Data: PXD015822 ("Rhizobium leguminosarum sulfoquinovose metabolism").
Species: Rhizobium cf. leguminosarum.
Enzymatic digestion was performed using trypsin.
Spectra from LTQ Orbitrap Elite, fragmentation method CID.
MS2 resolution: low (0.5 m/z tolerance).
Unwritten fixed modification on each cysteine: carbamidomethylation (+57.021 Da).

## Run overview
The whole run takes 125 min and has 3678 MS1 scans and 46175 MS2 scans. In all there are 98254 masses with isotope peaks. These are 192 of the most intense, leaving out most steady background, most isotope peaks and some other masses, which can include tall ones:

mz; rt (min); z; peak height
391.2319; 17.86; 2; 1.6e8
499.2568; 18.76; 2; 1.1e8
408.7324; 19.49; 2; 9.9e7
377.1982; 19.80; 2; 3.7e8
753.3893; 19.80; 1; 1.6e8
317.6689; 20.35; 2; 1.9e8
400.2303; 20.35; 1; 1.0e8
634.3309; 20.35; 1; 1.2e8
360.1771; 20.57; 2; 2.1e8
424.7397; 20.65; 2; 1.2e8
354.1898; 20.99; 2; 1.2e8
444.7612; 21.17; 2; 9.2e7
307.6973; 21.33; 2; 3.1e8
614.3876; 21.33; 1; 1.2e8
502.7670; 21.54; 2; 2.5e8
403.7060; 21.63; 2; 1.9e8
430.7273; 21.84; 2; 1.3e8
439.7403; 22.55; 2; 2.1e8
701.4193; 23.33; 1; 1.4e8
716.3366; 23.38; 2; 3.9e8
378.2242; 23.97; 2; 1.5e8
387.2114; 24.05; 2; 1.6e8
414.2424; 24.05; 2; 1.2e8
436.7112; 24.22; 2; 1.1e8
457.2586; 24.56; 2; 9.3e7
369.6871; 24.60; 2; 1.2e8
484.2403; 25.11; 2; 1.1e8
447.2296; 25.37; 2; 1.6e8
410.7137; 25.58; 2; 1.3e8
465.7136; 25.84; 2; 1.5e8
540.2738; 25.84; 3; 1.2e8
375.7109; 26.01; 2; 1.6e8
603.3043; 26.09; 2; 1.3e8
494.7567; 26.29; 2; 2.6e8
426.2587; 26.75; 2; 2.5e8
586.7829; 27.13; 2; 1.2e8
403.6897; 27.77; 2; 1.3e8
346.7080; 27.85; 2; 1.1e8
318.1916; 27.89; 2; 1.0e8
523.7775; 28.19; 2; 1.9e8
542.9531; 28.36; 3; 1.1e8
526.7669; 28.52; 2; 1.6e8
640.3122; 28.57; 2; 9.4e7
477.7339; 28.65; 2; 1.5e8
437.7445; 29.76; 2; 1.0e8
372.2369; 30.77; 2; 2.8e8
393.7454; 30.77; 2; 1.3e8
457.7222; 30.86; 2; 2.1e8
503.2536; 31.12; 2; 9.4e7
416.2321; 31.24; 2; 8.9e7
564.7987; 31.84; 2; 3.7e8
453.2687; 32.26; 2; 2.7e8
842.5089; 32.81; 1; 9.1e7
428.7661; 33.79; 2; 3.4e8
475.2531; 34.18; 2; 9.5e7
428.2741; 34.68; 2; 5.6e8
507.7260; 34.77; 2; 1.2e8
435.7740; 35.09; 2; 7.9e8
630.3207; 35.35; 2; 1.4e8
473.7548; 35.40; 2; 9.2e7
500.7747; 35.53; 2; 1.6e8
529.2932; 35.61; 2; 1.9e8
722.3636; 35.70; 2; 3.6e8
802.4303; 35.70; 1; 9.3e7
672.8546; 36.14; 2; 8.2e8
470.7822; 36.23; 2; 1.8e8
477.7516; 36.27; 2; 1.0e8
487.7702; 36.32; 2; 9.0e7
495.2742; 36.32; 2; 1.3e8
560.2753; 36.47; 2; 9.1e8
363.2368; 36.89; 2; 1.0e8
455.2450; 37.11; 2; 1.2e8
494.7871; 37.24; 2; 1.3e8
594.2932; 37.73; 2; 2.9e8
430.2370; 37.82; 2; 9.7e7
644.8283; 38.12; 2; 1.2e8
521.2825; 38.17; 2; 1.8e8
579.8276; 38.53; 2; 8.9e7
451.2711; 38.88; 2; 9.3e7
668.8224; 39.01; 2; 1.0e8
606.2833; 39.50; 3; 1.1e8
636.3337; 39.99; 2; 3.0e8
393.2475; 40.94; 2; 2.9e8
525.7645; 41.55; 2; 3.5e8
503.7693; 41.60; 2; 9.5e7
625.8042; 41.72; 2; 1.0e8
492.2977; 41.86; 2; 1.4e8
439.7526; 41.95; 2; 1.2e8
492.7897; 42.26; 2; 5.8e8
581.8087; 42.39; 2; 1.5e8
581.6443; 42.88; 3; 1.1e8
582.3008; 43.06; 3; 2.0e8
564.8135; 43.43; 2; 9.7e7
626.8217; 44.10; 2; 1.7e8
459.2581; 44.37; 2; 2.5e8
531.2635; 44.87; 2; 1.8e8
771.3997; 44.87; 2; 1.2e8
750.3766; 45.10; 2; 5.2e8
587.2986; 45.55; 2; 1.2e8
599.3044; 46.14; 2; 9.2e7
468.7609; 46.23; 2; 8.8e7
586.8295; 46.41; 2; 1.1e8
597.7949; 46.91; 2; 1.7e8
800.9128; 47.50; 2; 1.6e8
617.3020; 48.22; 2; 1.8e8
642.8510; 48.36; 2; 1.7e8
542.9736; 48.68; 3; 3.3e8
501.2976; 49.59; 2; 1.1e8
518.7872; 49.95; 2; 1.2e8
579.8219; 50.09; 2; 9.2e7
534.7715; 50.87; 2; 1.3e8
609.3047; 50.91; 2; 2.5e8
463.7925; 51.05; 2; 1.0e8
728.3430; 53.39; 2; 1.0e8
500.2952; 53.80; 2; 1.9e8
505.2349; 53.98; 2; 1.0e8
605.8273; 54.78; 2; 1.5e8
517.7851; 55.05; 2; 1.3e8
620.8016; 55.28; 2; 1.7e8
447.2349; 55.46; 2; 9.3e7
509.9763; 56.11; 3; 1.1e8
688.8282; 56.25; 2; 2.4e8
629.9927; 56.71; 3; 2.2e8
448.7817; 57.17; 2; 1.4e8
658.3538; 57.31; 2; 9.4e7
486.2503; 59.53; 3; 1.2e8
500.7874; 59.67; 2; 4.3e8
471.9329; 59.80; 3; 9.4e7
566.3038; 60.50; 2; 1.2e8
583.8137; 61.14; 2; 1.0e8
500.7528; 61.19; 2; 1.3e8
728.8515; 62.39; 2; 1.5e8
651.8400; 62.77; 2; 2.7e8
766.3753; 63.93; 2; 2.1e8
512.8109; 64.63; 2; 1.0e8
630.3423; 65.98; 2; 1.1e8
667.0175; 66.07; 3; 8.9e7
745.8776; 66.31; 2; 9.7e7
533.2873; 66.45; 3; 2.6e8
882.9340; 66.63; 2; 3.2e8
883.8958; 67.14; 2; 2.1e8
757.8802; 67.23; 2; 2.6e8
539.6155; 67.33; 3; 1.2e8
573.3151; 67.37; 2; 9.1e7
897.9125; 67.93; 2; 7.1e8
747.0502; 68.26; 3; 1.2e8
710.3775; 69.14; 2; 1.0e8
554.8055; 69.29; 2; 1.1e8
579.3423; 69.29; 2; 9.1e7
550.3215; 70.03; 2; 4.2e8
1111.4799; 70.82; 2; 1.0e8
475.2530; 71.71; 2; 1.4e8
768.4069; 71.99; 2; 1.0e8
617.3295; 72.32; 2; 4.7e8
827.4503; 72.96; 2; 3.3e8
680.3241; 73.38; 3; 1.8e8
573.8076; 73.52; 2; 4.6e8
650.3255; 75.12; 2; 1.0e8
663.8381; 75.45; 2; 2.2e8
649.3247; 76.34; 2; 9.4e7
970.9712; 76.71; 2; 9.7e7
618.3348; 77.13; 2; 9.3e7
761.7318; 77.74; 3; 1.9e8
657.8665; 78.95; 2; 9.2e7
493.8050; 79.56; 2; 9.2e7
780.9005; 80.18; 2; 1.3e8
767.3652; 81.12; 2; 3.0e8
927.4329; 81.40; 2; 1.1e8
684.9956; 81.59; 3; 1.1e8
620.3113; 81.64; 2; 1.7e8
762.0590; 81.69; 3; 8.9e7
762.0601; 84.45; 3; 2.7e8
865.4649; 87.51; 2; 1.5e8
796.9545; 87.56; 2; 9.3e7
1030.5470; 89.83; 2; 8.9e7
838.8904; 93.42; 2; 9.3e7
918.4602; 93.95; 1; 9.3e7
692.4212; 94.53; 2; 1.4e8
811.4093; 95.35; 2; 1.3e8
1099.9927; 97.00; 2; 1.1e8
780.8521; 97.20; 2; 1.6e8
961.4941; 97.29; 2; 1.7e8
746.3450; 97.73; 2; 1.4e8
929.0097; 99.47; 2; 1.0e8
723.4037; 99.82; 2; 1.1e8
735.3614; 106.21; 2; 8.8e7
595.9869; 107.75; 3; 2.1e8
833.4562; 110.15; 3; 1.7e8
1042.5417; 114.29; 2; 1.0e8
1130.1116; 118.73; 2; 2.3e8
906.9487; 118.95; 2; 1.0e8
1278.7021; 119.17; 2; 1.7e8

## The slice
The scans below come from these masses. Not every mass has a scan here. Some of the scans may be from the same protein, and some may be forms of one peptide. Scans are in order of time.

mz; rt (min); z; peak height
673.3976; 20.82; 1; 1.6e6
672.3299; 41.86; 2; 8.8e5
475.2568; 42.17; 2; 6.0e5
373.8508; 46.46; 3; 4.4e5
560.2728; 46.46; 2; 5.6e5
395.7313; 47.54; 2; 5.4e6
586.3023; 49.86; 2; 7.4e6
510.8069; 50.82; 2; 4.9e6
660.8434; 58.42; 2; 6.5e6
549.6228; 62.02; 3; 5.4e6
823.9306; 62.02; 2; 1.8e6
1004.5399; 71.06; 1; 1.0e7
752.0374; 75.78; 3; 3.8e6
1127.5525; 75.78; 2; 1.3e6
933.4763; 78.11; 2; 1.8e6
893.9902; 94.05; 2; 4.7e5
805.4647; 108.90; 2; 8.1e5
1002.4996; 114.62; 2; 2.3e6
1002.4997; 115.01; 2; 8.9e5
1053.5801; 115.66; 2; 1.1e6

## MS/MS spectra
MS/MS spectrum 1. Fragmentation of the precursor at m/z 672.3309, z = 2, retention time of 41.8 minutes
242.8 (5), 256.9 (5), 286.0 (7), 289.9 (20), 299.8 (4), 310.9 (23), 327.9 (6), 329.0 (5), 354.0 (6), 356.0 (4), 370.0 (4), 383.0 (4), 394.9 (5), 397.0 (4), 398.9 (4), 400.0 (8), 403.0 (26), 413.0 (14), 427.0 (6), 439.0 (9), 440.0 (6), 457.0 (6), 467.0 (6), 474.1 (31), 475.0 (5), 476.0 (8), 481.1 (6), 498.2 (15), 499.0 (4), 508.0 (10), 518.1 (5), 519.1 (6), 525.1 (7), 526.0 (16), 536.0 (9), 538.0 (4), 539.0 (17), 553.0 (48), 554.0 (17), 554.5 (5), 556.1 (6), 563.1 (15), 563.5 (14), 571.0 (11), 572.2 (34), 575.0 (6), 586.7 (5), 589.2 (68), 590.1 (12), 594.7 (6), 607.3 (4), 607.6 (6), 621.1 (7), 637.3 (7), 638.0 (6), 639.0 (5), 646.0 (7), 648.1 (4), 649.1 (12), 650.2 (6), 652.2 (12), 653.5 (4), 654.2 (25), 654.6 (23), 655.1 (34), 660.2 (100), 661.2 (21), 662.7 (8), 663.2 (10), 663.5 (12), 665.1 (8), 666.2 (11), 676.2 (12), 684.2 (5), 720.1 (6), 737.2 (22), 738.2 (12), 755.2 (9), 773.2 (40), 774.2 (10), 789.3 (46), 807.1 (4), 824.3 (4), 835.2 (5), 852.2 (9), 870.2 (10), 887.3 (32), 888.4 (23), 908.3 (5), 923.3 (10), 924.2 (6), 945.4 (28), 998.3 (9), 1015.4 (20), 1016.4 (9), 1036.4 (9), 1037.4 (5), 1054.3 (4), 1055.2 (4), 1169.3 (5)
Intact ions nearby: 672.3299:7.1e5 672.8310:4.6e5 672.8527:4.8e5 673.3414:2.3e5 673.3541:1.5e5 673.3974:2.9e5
Best candidate: EAQQNLADALDR - 99%
Matched peaks: 289.9 (y2), 403.0 (y3), 474.1 (y4), 589.2 (y5), 660.2 (y6), 773.2 (y7), 887.3 (y8), 1015.4 (y9), 508.0 (y9^2+), 457.0 (b4), 571.0 (b5), 684.2 (b6), 755.2 (b7), 870.2 (b8), 1054.3 (b10), 1169.3 (b11), 998.3 (y9-NH3), 439.0 (b4-H2O), 553.0 (b5-H2O), 666.2 (b6-H2O), 737.2 (b7-H2O), 852.2 (b8-H2O), 923.3 (b9-H2O), 1036.4 (b10-H2O), 572.2 (y10^2+ or y5-NH3), 663.2 (prec-H2O^2+), 475.0 (y4 isotope), 590.1 (y5 isotope), 661.2 (y6 isotope), 774.2 (y7 isotope), 888.4 (y8 isotope), 1016.4 (y9 isotope)

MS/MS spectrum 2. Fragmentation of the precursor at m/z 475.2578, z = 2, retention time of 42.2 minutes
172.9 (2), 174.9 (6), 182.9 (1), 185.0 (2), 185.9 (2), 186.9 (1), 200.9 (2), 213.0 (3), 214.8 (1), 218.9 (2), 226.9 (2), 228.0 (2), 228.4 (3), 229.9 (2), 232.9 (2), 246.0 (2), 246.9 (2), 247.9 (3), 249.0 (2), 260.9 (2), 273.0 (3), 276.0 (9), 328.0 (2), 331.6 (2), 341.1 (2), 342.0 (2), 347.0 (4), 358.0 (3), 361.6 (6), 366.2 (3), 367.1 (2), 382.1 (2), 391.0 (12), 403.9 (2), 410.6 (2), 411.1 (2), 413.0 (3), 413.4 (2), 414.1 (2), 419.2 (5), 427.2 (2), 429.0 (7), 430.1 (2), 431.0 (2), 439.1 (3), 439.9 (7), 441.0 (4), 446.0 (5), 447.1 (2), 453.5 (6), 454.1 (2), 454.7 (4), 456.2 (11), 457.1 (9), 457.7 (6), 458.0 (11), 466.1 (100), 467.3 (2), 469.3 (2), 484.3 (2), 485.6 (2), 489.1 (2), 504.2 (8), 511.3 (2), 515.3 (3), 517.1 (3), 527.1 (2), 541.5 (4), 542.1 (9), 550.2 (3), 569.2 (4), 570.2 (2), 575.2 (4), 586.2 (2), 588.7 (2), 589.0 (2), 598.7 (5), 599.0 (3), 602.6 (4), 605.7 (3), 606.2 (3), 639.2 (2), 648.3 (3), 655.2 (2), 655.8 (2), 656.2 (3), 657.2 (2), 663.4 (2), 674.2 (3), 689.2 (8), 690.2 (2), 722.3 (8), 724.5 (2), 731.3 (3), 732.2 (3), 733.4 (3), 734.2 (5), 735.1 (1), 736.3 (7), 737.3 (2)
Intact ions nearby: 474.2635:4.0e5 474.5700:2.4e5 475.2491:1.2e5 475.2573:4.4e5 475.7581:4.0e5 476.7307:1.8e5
Best candidate: QVFALDTR - 98%
Matched peaks: 174.9 (y1), 276.0 (y2), 391.0 (y3), 504.2 (y4), 575.2 (y5), 722.3 (y6), 446.0 (b4), 674.2 (b6), 358.0 (b3-NH3), 429.0 (b4-NH3), 542.1 (b5-NH3), 656.2 (b6-H2O), 347.0 (a3), 466.1 (prec-H2O^2+), 430.1 (b4-NH3 isotope)

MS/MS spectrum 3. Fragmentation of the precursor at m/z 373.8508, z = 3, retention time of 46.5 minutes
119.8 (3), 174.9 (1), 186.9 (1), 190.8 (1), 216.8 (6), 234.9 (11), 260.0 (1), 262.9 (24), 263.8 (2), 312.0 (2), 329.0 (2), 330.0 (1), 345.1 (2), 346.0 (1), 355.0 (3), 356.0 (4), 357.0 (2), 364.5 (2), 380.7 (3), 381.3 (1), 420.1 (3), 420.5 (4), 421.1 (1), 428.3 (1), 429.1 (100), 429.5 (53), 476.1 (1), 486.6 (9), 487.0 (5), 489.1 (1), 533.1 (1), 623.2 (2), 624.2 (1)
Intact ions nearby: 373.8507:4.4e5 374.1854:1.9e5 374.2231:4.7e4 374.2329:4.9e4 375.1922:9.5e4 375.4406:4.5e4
Best candidate: FDPHFMAVR - 99%
Matched peaks: 345.1 (y3), 476.1 (y4), 623.2 (y5), 312.0 (y5^2+), 380.7 (y6^2+), 429.1 (y7^2+), 486.6 (y8^2+), 262.9 (b2), 234.9 (a2)

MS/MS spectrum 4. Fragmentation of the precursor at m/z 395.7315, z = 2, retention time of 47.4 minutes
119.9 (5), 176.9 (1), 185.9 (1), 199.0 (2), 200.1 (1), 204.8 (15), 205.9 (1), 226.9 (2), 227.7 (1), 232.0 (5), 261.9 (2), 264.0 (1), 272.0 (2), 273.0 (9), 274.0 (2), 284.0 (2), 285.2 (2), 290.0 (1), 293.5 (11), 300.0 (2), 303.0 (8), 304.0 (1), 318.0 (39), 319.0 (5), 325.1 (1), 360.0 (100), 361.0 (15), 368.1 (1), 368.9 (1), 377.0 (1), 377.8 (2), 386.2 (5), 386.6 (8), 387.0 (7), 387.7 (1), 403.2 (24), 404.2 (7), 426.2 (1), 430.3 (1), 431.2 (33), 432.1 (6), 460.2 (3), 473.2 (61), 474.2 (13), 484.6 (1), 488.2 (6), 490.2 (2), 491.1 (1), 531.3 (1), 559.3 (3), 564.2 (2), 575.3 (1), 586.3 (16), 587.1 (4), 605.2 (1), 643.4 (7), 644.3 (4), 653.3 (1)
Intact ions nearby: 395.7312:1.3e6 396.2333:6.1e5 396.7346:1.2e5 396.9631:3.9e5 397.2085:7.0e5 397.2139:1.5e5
Best candidate: FGLLGAGR - 98%
Matched peaks: 232.0 (y2), 303.0 (y3), 360.0 (y4), 473.2 (y5), 586.3 (y6), 293.5 (y6^2+), 643.4 (y7), 204.8 (b2), 318.0 (b3), 431.2 (b4), 488.2 (b5), 559.3 (b6), 403.2 (a4), 460.2 (a5), 386.6 (prec-H2O^2+), 361.0 (y4 isotope), 432.1 (b4 isotope), 474.2 (y5 isotope), 587.1 (y6 isotope), 644.3 (y7 isotope)

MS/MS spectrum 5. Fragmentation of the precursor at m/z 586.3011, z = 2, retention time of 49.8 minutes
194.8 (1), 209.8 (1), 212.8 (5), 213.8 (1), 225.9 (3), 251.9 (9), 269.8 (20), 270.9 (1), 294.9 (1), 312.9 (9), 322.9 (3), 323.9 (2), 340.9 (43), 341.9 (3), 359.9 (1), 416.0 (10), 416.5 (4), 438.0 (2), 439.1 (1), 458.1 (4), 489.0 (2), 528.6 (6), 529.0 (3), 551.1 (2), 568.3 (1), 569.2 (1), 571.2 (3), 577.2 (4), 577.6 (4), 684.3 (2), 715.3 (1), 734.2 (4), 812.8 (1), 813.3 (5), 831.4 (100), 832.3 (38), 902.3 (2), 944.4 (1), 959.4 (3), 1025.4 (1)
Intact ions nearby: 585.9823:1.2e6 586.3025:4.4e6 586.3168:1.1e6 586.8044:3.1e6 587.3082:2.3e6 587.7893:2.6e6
Best candidate: DPGAPPVDYIK - 99%
Matched peaks: 734.2 (y6), 831.4 (y7), 416.0 (y7^2+), 959.4 (y9), 528.6 (y10^2+), 212.8 (b2), 269.8 (b3), 340.9 (b4), 438.0 (b5), 813.3 (y7-H2O), 251.9 (b3-H2O), 322.9 (b4-H2O), 312.9 (a4), 577.2 (prec-H2O^2+), 832.3 (y7 isotope)

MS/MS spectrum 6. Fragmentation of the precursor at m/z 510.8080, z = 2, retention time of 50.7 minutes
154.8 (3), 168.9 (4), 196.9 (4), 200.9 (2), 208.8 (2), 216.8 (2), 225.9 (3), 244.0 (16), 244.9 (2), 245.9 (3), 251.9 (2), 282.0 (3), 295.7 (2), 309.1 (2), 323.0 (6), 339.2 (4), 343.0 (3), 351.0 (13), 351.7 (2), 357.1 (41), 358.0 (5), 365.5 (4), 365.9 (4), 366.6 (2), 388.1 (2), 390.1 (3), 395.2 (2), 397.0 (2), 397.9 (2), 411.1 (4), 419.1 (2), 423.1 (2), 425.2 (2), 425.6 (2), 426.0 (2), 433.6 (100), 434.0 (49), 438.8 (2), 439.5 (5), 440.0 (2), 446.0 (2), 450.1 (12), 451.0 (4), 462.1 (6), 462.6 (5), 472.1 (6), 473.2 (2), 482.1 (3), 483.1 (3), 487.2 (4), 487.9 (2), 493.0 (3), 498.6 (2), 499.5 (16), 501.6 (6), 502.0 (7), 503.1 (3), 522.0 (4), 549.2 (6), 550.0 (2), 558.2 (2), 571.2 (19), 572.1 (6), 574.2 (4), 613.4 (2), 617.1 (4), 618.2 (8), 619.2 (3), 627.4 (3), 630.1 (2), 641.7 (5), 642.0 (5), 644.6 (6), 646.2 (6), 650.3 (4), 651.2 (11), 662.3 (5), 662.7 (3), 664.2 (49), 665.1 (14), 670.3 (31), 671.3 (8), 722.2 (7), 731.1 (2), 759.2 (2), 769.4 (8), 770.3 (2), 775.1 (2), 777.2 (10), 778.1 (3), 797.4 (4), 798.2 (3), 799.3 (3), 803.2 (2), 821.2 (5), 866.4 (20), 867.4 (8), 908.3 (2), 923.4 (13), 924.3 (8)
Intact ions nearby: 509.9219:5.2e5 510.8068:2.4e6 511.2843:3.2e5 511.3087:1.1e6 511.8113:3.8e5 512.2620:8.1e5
Best candidate: no reliable match

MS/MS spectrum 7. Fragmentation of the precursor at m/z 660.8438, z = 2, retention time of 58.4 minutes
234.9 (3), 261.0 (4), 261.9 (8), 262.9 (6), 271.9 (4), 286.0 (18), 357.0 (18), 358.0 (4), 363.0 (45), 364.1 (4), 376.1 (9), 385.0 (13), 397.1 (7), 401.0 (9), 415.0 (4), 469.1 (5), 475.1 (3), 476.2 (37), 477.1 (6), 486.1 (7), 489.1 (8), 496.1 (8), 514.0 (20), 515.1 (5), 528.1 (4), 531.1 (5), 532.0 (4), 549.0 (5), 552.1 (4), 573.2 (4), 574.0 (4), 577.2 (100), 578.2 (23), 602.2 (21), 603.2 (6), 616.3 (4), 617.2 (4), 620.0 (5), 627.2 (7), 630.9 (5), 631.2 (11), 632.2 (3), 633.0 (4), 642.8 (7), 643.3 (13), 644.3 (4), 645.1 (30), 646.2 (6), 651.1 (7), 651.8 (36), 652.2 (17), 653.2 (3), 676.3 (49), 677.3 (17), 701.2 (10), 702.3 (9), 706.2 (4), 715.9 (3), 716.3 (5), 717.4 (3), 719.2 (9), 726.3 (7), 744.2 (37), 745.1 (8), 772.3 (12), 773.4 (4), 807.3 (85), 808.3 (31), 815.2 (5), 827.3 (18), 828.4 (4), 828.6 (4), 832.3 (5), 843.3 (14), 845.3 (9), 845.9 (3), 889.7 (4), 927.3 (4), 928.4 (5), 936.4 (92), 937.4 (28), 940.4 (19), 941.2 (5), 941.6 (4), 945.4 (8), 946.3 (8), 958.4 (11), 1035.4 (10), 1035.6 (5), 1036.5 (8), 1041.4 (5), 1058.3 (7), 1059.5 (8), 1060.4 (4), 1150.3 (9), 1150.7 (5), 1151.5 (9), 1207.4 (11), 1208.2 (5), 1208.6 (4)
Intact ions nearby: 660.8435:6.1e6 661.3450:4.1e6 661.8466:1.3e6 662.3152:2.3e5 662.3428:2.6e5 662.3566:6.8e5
Best candidate: IGDVEMVTITSR - 99%
Matched peaks: 363.0 (y3), 476.2 (y4), 577.2 (y5), 676.3 (y6), 807.3 (y7), 936.4 (y8), 1035.4 (y9), 1150.3 (y10), 1207.4 (y11), 286.0 (b3), 385.0 (b4), 514.0 (b5), 645.1 (b6), 744.2 (b7), 845.3 (b8), 958.4 (b9), 1059.5 (b10), 496.1 (b5-H2O), 627.2 (b6-H2O), 726.3 (b7-H2O), 827.3 (b8-H2O), 940.4 (b9-H2O), 1041.4 (b10-H2O), 357.0 (a4), 486.1 (a5), 617.2 (a6), 651.8 (prec-H2O^2+), 364.1 (y3 isotope), 477.1 (y4 isotope), 515.1 (b5 isotope), 578.2 (y5 isotope), 646.2 (b6 isotope), 677.3 (y6 isotope), 745.1 (b7 isotope), 808.3 (y7 isotope), 828.4 (b8-H2O isotope), 937.4 (y8 isotope), 941.2 (b9-H2O isotope), 1060.4 (b10 isotope), 1208.2 (y11 isotope)

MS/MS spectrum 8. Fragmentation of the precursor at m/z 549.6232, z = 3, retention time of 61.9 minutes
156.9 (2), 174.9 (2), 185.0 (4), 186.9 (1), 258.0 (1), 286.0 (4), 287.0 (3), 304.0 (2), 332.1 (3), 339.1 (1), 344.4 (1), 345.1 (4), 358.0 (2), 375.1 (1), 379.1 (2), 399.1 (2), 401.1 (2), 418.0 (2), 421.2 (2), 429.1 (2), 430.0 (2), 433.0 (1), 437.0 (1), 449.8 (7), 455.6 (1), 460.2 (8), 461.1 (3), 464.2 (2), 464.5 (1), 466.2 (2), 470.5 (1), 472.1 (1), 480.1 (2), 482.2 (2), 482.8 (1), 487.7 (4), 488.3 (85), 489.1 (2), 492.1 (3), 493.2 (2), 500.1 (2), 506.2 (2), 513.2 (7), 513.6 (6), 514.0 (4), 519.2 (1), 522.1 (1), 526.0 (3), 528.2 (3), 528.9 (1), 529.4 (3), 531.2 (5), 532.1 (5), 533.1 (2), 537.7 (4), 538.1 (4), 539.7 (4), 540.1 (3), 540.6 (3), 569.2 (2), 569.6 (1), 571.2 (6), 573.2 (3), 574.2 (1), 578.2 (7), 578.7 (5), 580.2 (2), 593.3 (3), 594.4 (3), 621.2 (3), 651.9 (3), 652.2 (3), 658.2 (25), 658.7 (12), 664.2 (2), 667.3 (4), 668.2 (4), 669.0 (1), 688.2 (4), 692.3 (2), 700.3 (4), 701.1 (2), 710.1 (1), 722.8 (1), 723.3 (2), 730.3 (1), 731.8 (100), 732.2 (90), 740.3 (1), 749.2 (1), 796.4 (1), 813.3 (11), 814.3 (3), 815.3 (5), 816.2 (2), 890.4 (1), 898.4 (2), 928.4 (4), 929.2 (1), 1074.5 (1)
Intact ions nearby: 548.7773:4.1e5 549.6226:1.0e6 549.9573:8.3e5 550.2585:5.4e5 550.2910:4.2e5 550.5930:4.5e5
Best candidate: AIFCEKPIDLDVAR - 99%
Matched peaks: 345.1 (y3), 460.2 (y4), 573.2 (y5), 688.2 (y6), 898.4 (y8), 449.8 (y8^2+), 578.2 (y10^2+), 658.2 (y11^2+), 731.8 (y12^2+), 488.3 (y12^3+), 185.0 (b2), 332.1 (b3), 492.1 (b4), 621.2 (b5), 480.1 (b8^2+), 537.7 (b9^2+), 651.9 (b11^2+), 304.0 (a3), 461.1 (y4 isotope), 574.2 (y5 isotope)

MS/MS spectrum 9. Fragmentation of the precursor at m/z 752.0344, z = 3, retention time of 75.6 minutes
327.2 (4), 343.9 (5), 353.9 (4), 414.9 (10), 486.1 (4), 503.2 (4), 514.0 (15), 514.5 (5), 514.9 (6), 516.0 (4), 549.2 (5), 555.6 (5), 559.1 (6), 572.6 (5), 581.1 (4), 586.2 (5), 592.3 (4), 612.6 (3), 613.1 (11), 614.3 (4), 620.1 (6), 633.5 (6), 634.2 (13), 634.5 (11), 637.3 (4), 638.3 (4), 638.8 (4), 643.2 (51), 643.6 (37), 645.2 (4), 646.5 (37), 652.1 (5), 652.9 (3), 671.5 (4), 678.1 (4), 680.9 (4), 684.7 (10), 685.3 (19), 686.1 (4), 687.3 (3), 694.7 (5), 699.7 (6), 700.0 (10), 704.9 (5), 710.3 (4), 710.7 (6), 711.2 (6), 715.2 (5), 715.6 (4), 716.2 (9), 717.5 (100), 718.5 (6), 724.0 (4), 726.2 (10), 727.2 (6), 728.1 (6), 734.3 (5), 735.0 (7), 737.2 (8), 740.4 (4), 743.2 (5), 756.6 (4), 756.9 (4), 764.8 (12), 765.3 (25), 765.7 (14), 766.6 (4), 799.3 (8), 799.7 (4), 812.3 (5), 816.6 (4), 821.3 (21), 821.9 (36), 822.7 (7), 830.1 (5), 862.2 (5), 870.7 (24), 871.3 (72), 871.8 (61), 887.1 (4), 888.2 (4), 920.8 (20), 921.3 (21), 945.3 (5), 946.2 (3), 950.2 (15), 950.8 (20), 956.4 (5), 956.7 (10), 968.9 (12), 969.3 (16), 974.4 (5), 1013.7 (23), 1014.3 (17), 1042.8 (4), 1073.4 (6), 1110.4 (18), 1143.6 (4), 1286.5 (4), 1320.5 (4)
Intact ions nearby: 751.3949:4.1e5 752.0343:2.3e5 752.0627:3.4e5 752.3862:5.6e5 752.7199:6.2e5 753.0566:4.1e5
Best candidate: DIDAVVICTPTDTHADLIER - 98%
Matched peaks: 716.2 (y6), 634.2 (y11^2+), 685.3 (y12^2+), 765.3 (y13^2+), 821.9 (y14^2+), 871.3 (y15^2+), 920.8 (y16^2+), 1013.7 (y18^2+), 613.1 (b6), 726.2 (b7), 614.3 (b6 isotope), 727.2 (b7 isotope)

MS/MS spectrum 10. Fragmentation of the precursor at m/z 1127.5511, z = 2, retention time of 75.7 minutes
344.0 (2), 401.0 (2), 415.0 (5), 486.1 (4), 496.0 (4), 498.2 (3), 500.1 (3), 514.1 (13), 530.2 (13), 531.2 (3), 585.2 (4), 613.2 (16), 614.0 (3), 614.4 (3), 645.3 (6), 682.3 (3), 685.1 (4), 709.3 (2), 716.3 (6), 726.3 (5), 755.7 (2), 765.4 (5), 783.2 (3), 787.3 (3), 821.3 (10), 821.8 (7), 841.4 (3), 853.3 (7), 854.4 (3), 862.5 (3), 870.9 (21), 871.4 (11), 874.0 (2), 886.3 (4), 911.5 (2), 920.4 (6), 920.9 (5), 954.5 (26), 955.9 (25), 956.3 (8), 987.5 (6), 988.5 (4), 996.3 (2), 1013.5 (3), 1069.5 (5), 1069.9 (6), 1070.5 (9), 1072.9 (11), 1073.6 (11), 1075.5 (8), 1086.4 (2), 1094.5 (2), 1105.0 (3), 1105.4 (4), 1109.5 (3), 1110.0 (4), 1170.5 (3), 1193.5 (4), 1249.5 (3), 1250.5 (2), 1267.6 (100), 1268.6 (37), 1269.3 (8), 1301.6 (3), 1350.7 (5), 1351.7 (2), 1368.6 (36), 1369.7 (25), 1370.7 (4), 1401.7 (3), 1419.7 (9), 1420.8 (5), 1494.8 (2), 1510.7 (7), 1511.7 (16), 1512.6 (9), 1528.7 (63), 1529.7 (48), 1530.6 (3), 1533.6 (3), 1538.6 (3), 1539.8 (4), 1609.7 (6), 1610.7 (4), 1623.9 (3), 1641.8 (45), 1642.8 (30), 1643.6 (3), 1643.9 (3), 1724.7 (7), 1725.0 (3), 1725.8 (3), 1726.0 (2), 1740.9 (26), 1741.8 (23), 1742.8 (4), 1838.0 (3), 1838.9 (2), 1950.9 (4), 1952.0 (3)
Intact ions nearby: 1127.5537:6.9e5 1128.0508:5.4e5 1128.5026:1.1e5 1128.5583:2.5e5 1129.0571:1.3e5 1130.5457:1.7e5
Same neutral mass as scan 9, in a different charge state and at about the same time. Shared peaks include scan 9's b6, b7, y6, y15^2+, y16^2+ and y18^2+.
Best candidate: DIDAVVICTPTDTHADLIER - 99%
Matched peaks: 530.2 (y4), 645.3 (y5), 716.3 (y6), 853.3 (y7), 954.5 (y8), 1069.5 (y9), 1170.5 (y10), 1267.6 (y11), 1368.6 (y12), 1528.7 (y13), 1641.8 (y14), 821.3 (y14^2+), 1740.9 (y15), 870.9 (y15^2+), 920.4 (y16^2+), 955.9 (y17^2+), 1013.5 (y18^2+), 1070.5 (y19^2+), 344.0 (b3), 415.0 (b4), 514.1 (b5), 613.2 (b6), 726.3 (b7), 886.3 (b8), 987.5 (b9), 1401.7 (b13), 1538.6 (b14), 1609.7 (b15), 1724.7 (b16), 1838.0 (b17), 1950.9 (b18), 1249.5 (y11-H2O), 1350.7 (y12-H2O), 1511.7 (y13-NH3), 531.2 (y4 isotope), 614.0 (b6 isotope), 854.4 (y7 isotope), 988.5 (b9 isotope), 1268.6 (y11 isotope), 1351.7 (y12-H2O isotope), 1369.7 (y12 isotope), 1512.6 (y13-NH3 isotope), 1529.7 (y13 isotope), 1610.7 (b15 isotope), 1642.8 (y14 isotope), 1741.8 (y15 isotope), 1838.9 (b17 isotope), 1952.0 (b18 isotope)

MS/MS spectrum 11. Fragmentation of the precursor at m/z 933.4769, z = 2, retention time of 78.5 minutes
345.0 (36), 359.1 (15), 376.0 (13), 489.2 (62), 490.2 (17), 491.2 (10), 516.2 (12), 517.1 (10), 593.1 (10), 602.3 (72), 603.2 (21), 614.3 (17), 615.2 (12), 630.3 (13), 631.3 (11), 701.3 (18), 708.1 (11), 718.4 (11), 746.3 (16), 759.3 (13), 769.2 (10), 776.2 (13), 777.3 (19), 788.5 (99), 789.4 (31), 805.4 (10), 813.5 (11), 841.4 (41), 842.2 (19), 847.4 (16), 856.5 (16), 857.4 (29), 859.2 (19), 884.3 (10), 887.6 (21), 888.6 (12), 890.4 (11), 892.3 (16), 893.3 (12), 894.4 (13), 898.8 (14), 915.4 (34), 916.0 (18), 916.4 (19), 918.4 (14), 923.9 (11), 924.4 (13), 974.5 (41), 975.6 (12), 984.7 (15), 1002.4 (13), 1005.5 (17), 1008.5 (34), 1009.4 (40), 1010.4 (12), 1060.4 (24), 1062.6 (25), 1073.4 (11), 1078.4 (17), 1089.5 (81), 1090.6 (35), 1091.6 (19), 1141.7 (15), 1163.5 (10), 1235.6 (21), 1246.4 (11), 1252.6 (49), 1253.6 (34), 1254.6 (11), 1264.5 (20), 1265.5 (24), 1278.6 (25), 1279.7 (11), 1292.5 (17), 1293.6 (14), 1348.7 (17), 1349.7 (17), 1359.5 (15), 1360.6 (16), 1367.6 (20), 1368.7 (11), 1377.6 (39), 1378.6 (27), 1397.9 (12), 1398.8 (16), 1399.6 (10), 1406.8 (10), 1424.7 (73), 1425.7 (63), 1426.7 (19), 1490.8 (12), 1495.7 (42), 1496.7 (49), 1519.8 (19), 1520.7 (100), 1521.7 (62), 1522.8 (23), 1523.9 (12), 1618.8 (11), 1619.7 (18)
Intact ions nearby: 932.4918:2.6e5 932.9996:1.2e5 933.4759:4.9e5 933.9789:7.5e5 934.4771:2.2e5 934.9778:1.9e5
Best candidate: AIGEAGDYDSVSVILQTK - 99%
Matched peaks: 489.2 (y4), 602.3 (y5), 701.3 (y6), 788.5 (y7), 887.6 (y8), 974.5 (y9), 1089.5 (y10), 1252.6 (y11), 1367.6 (y12), 1424.7 (y13), 1495.7 (y14), 841.4 (y16^2+), 614.3 (b7), 777.3 (b8), 892.3 (b9), 1078.4 (b11), 1264.5 (b13), 1377.6 (b14), 1490.8 (b15), 1618.8 (b16), 1235.6 (y11-NH3), 759.3 (b8-H2O), 1060.4 (b11-H2O), 1246.4 (b13-H2O), 1359.5 (b14-H2O), 924.4 (prec-H2O^2+), 490.2 (y4 isotope), 603.2 (y5 isotope), 789.4 (y7 isotope), 888.6 (y8 isotope), 893.3 (b9 isotope), 975.6 (y9 isotope), 1090.6 (y10 isotope), 1253.6 (y11 isotope), 1368.7 (y12 isotope), 1378.6 (b14 isotope), 1425.7 (y13 isotope)

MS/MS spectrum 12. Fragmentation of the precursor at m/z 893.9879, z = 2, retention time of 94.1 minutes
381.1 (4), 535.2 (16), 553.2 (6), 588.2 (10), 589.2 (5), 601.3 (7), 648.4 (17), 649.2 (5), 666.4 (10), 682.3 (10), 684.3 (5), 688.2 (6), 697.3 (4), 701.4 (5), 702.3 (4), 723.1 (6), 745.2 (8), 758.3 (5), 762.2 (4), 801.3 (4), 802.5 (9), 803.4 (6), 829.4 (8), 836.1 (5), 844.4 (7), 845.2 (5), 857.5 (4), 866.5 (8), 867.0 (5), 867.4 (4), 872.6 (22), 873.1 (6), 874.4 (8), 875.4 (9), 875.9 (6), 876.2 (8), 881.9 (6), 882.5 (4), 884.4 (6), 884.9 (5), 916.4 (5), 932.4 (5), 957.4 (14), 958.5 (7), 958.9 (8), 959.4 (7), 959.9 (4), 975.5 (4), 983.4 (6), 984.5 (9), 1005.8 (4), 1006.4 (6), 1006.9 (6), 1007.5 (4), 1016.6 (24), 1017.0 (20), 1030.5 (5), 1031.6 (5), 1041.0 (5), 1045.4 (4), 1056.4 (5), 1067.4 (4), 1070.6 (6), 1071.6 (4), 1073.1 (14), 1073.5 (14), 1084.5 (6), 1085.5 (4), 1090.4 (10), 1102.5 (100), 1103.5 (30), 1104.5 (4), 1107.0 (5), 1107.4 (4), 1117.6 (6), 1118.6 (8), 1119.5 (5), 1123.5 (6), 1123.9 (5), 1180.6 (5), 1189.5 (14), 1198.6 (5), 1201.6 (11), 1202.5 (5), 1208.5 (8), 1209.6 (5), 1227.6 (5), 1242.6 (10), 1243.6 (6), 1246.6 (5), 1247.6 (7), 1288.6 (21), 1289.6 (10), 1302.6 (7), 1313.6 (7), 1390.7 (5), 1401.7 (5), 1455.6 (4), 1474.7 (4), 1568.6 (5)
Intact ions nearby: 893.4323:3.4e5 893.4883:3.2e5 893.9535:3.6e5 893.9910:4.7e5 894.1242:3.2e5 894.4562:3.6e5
Best candidate: LVATISVPFIGEATPDR isolated at M+1 - 99%
Matched peaks: 688.2 (y6), 745.2 (y7), 1102.5 (y10), 1201.6 (y11), 1288.6 (y12), 1401.7 (y13), 684.3 (b7), 1227.6 (b12), 1084.5 (y10-H2O), 666.4 (b7-H2O), 1103.5 (y10 isotope), 1202.5 (y11 isotope), 1289.6 (y12 isotope)

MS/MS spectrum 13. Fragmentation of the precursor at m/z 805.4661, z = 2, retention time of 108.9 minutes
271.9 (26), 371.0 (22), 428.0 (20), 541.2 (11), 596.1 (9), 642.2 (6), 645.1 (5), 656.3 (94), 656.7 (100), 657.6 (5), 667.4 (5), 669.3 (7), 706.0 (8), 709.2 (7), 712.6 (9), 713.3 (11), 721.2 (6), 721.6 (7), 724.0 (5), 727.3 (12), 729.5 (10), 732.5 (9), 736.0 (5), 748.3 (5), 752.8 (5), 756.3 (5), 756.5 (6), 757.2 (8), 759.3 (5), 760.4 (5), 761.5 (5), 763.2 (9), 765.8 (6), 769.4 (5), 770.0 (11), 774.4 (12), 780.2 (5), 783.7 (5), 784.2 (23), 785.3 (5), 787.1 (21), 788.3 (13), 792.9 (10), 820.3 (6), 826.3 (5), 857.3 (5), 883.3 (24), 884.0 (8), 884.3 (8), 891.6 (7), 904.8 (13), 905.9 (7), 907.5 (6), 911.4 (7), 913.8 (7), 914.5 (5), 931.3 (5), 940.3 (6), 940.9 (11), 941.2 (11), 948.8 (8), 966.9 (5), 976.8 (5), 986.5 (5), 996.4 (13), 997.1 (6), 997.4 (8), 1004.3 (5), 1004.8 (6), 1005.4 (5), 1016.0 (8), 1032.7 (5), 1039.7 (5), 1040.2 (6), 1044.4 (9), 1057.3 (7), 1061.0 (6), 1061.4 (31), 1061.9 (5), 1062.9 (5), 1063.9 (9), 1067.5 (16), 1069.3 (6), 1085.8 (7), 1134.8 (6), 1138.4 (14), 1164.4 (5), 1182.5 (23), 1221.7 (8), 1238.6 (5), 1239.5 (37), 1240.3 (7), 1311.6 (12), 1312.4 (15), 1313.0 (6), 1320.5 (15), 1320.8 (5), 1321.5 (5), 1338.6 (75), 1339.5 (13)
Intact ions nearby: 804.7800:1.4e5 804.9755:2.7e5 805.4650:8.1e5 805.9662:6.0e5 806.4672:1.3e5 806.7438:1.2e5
Best candidate: TGISLAALVDQLGVPR - 99%
Matched peaks: 371.0 (y3), 428.0 (y4), 541.2 (y5), 669.3 (y6), 784.2 (y7), 883.3 (y8), 996.4 (y9), 1067.5 (y10), 1138.4 (y11), 1338.6 (y13), 727.3 (b8), 826.3 (b9), 941.2 (b10), 1182.5 (b12), 1239.5 (b13), 596.1 (b7-H2O), 709.2 (b8-H2O), 1164.4 (b12-H2O), 271.9 (b3 or y2), 1320.5 (b14-H2O or y13-H2O), 785.3 (y7 isotope), 1339.5 (y13 isotope)

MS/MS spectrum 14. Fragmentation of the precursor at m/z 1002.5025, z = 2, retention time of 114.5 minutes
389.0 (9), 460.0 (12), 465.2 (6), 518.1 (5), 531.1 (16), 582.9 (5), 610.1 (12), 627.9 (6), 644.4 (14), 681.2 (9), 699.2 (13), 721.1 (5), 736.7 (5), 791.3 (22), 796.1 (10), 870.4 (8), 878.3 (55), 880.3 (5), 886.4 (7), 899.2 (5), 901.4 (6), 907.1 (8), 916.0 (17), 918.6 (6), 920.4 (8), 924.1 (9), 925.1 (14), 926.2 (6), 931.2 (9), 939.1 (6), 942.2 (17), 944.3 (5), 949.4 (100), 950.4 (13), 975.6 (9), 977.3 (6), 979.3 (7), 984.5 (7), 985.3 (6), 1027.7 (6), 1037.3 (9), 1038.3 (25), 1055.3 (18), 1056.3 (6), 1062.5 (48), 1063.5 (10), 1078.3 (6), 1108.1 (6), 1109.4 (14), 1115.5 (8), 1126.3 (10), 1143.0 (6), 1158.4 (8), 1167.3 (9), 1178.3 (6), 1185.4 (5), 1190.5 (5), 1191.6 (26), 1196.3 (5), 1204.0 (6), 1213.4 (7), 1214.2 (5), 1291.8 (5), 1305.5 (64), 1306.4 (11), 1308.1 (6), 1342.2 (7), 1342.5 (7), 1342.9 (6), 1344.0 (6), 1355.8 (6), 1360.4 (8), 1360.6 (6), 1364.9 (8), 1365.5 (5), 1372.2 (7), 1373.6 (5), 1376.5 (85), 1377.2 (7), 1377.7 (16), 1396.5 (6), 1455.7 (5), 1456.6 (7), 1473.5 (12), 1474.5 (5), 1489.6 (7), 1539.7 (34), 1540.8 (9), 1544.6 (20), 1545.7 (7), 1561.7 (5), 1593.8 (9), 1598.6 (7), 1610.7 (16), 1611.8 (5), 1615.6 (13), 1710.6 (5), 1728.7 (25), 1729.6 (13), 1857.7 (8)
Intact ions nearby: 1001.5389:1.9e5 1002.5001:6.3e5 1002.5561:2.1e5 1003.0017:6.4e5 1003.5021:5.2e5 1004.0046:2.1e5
Best candidate: YTEAYANEIASFIAAIEK - 99%
Matched peaks: 389.0 (y3), 460.0 (y4), 531.1 (y5), 791.3 (y7), 878.3 (y8), 949.4 (y9), 1062.5 (y10), 1191.6 (y11), 1305.5 (y12), 1376.5 (y13), 1539.7 (y14), 1610.7 (y15), 870.4 (y16^2+), 465.2 (b4), 699.2 (b6), 942.2 (b8), 1055.3 (b9), 1126.3 (b10), 1213.4 (b11), 1360.4 (b12), 1473.5 (b13), 1544.6 (b14), 1615.6 (b15), 1728.7 (b16), 1857.7 (b17), 610.1 (b5-H2O), 681.2 (b6-H2O), 796.1 (b7-NH3), 925.1 (b8-NH3), 1037.3 (b9-H2O), 1038.3 (b9-NH3), 1109.4 (b10-NH3), 1196.3 (b11-NH3), 1342.5 (b12-H2O), 1455.7 (b13-H2O), 1456.6 (b13-NH3), 1598.6 (b15-NH3), 1710.6 (b16-H2O), 1185.4 (a11), 644.4 (y6 or y12-H2O^2+), 926.2 (b8-NH3 isotope), 950.4 (y9 isotope), 1056.3 (b9 isotope), 1063.5 (y10 isotope), 1214.2 (b11 isotope), 1306.4 (y12 isotope), 1474.5 (b13 isotope), 1540.8 (y14 isotope), 1545.7 (b14 isotope), 1611.8 (y15 isotope), 1729.6 (b16 isotope)

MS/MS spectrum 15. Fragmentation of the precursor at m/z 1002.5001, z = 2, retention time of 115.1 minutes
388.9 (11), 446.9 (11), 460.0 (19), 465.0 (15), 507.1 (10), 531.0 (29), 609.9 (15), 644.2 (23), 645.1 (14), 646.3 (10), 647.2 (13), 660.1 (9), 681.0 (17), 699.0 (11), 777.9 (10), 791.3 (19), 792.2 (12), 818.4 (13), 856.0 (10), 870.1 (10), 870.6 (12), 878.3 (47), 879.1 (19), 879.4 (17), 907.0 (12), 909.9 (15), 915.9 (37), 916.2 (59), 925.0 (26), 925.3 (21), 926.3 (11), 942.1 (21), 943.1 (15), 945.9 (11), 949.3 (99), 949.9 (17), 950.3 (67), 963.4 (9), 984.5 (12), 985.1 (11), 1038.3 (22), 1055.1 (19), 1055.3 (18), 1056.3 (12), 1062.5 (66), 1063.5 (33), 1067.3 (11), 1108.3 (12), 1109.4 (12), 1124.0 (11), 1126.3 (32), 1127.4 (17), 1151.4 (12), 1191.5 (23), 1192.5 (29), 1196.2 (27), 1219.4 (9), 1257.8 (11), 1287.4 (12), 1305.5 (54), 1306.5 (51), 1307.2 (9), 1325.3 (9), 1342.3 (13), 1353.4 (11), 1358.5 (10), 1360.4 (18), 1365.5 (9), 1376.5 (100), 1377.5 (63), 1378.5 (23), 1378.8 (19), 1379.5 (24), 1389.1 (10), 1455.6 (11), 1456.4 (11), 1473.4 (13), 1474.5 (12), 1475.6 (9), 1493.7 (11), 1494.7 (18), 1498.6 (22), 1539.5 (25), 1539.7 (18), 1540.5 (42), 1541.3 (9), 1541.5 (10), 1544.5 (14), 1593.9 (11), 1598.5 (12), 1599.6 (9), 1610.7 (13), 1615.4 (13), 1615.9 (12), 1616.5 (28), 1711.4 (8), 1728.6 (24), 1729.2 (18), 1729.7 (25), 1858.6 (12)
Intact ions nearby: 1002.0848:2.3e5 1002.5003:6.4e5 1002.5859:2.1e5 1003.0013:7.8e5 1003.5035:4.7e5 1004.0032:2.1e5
The same precursor as scan 14. Recurring here: scan 14's y8, y9, y10, y11, y12, y13, y14 and y15.
Best candidate: YTEAYANEIASFIAAIEK - 99%
Matched peaks: 388.9 (y3), 460.0 (y4), 531.0 (y5), 644.2 (y6), 791.3 (y7), 878.3 (y8), 949.3 (y9), 1062.5 (y10), 1191.5 (y11), 1305.5 (y12), 1376.5 (y13), 1539.7 (y14), 1610.7 (y15), 465.0 (b4), 699.0 (b6), 942.1 (b8), 1055.3 (b9), 1126.3 (b10), 1360.4 (b12), 1544.5 (b14), 1728.6 (b16), 446.9 (b4-H2O), 681.0 (b6-H2O), 1038.3 (b9-NH3), 1108.3 (b10-H2O), 879.1 (y8 isotope), 943.1 (b8 isotope), 1056.3 (b9 isotope), 1063.5 (y10 isotope), 1127.4 (b10 isotope), 1306.5 (y12 isotope), 1377.5 (y13 isotope)

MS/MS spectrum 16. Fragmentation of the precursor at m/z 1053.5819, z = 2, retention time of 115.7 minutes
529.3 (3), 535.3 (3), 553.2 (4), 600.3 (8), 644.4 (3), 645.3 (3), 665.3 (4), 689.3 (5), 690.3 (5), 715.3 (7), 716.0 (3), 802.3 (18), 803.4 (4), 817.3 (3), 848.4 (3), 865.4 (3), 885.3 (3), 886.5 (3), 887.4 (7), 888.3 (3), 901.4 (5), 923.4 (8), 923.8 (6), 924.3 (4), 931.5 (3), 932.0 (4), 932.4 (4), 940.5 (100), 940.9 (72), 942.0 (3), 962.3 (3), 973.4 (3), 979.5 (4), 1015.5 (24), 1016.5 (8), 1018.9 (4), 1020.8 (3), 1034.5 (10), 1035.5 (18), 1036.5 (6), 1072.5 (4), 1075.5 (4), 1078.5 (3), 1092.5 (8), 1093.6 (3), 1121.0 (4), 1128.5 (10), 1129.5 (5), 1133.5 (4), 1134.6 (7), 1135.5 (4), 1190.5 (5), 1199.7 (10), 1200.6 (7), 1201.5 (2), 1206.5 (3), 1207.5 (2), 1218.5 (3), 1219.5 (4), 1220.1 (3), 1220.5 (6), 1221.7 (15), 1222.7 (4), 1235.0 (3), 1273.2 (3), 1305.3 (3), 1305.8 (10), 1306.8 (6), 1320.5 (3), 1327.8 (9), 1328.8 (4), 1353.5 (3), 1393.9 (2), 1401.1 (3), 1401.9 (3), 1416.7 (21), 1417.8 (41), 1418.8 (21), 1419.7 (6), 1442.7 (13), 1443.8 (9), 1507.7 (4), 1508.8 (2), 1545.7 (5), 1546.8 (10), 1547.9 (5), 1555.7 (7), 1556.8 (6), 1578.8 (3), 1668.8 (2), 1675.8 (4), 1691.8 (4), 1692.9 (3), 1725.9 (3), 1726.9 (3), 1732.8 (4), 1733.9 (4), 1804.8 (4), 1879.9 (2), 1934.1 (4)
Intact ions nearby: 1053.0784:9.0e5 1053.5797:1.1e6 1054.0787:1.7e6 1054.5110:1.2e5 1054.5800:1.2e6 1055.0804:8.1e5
Best candidate: FLLGEEPVSVFATAAVLVDK isolated at M+1 - 90%
Matched peaks: 644.4 (y6), 715.3 (y7), 887.4 (y9), 1034.5 (y10), 1133.5 (y11), 1220.5 (y12), 1416.7 (y14), 1545.7 (y15), 689.3 (b6), 885.3 (b8), 1218.5 (b11), 888.3 (y9 isotope)

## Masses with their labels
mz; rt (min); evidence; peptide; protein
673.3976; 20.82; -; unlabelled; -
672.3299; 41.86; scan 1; EAQQNLADALDR; TIGR02302 family protein (A0A179BSN4)
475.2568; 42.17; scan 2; QVFALDTR; TIGR02302 family protein (A0A179BSN4)
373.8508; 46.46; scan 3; FDPHFMAVR; Inositol 2-dehydrogenase (A0A179BSP6)
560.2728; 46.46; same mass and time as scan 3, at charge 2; FDPHFMAVR; Inositol 2-dehydrogenase (A0A179BSP6)
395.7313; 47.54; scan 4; FGLLGAGR; Inositol 2-dehydrogenase (A0A179BSP6)
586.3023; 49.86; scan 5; DPGAPPVDYIK; Inositol 2-dehydrogenase (A0A179BSP6)
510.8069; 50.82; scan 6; unlabelled; -
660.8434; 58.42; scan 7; IGDVEMVTITSR; Inositol 2-dehydrogenase (A0A179BSP6)
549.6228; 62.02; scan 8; AIFCEKPIDLDVAR; Inositol 2-dehydrogenase (A0A179BSP6)
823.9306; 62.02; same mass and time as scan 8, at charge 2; AIFCEKPIDLDVAR; Inositol 2-dehydrogenase (A0A179BSP6)
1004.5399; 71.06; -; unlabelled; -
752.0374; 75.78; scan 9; DIDAVVICTPTDTHADLIER; Inositol 2-dehydrogenase (A0A179BSP6)
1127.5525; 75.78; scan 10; DIDAVVICTPTDTHADLIER; Inositol 2-dehydrogenase (A0A179BSP6)
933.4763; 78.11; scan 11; AIGEAGDYDSVSVILQTK; Inositol 2-dehydrogenase (A0A179BSP6)
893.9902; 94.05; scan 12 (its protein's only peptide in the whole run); LVATISVPFIGEATPDR isolated at M+1; IclR family transcriptional regulator (A0A154IKH6) (rests on one peptide)
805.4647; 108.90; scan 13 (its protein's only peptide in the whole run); TGISLAALVDQLGVPR; IclR family transcriptional regulator (A0A154IKH6) (rests on one peptide)
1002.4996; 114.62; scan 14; YTEAYANEIASFIAAIEK; Inositol 2-dehydrogenase (A0A179BSP6)
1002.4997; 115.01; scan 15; YTEAYANEIASFIAAIEK; Inositol 2-dehydrogenase (A0A179BSP6)
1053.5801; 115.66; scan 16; FLLGEEPVSVFATAAVLVDK isolated at M+1; Inositol 2-dehydrogenase (A0A179BSP6)

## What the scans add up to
- Scans 1 and 2: 2 peptides of TIGR02302 family protein (A4U53_22345, A0A179BSN4, Rhizobium leguminosarum). These scans cover residues 448-455 and 528-539 of its 884 residues.
- Scans 3, 4, 5, 7, 8, 9, 10, 11, 14, 15 and 16: 9 peptides of Inositol 2-dehydrogenase (A4U53_02940, A0A179BSP6, Rhizobium leguminosarum). These scans cover residues 5-12, 62-81, 88-101, 124-132, 140-162, 181-218 and 279-296 of its 330 residues.
- Scans 12 and 13: 2 peptides of IclR family transcriptional regulator (A4A59_15210, A0A154IKH6, Rhizobium leguminosarum). These scans cover residues 26-41 and 218-234 of its 261 residues.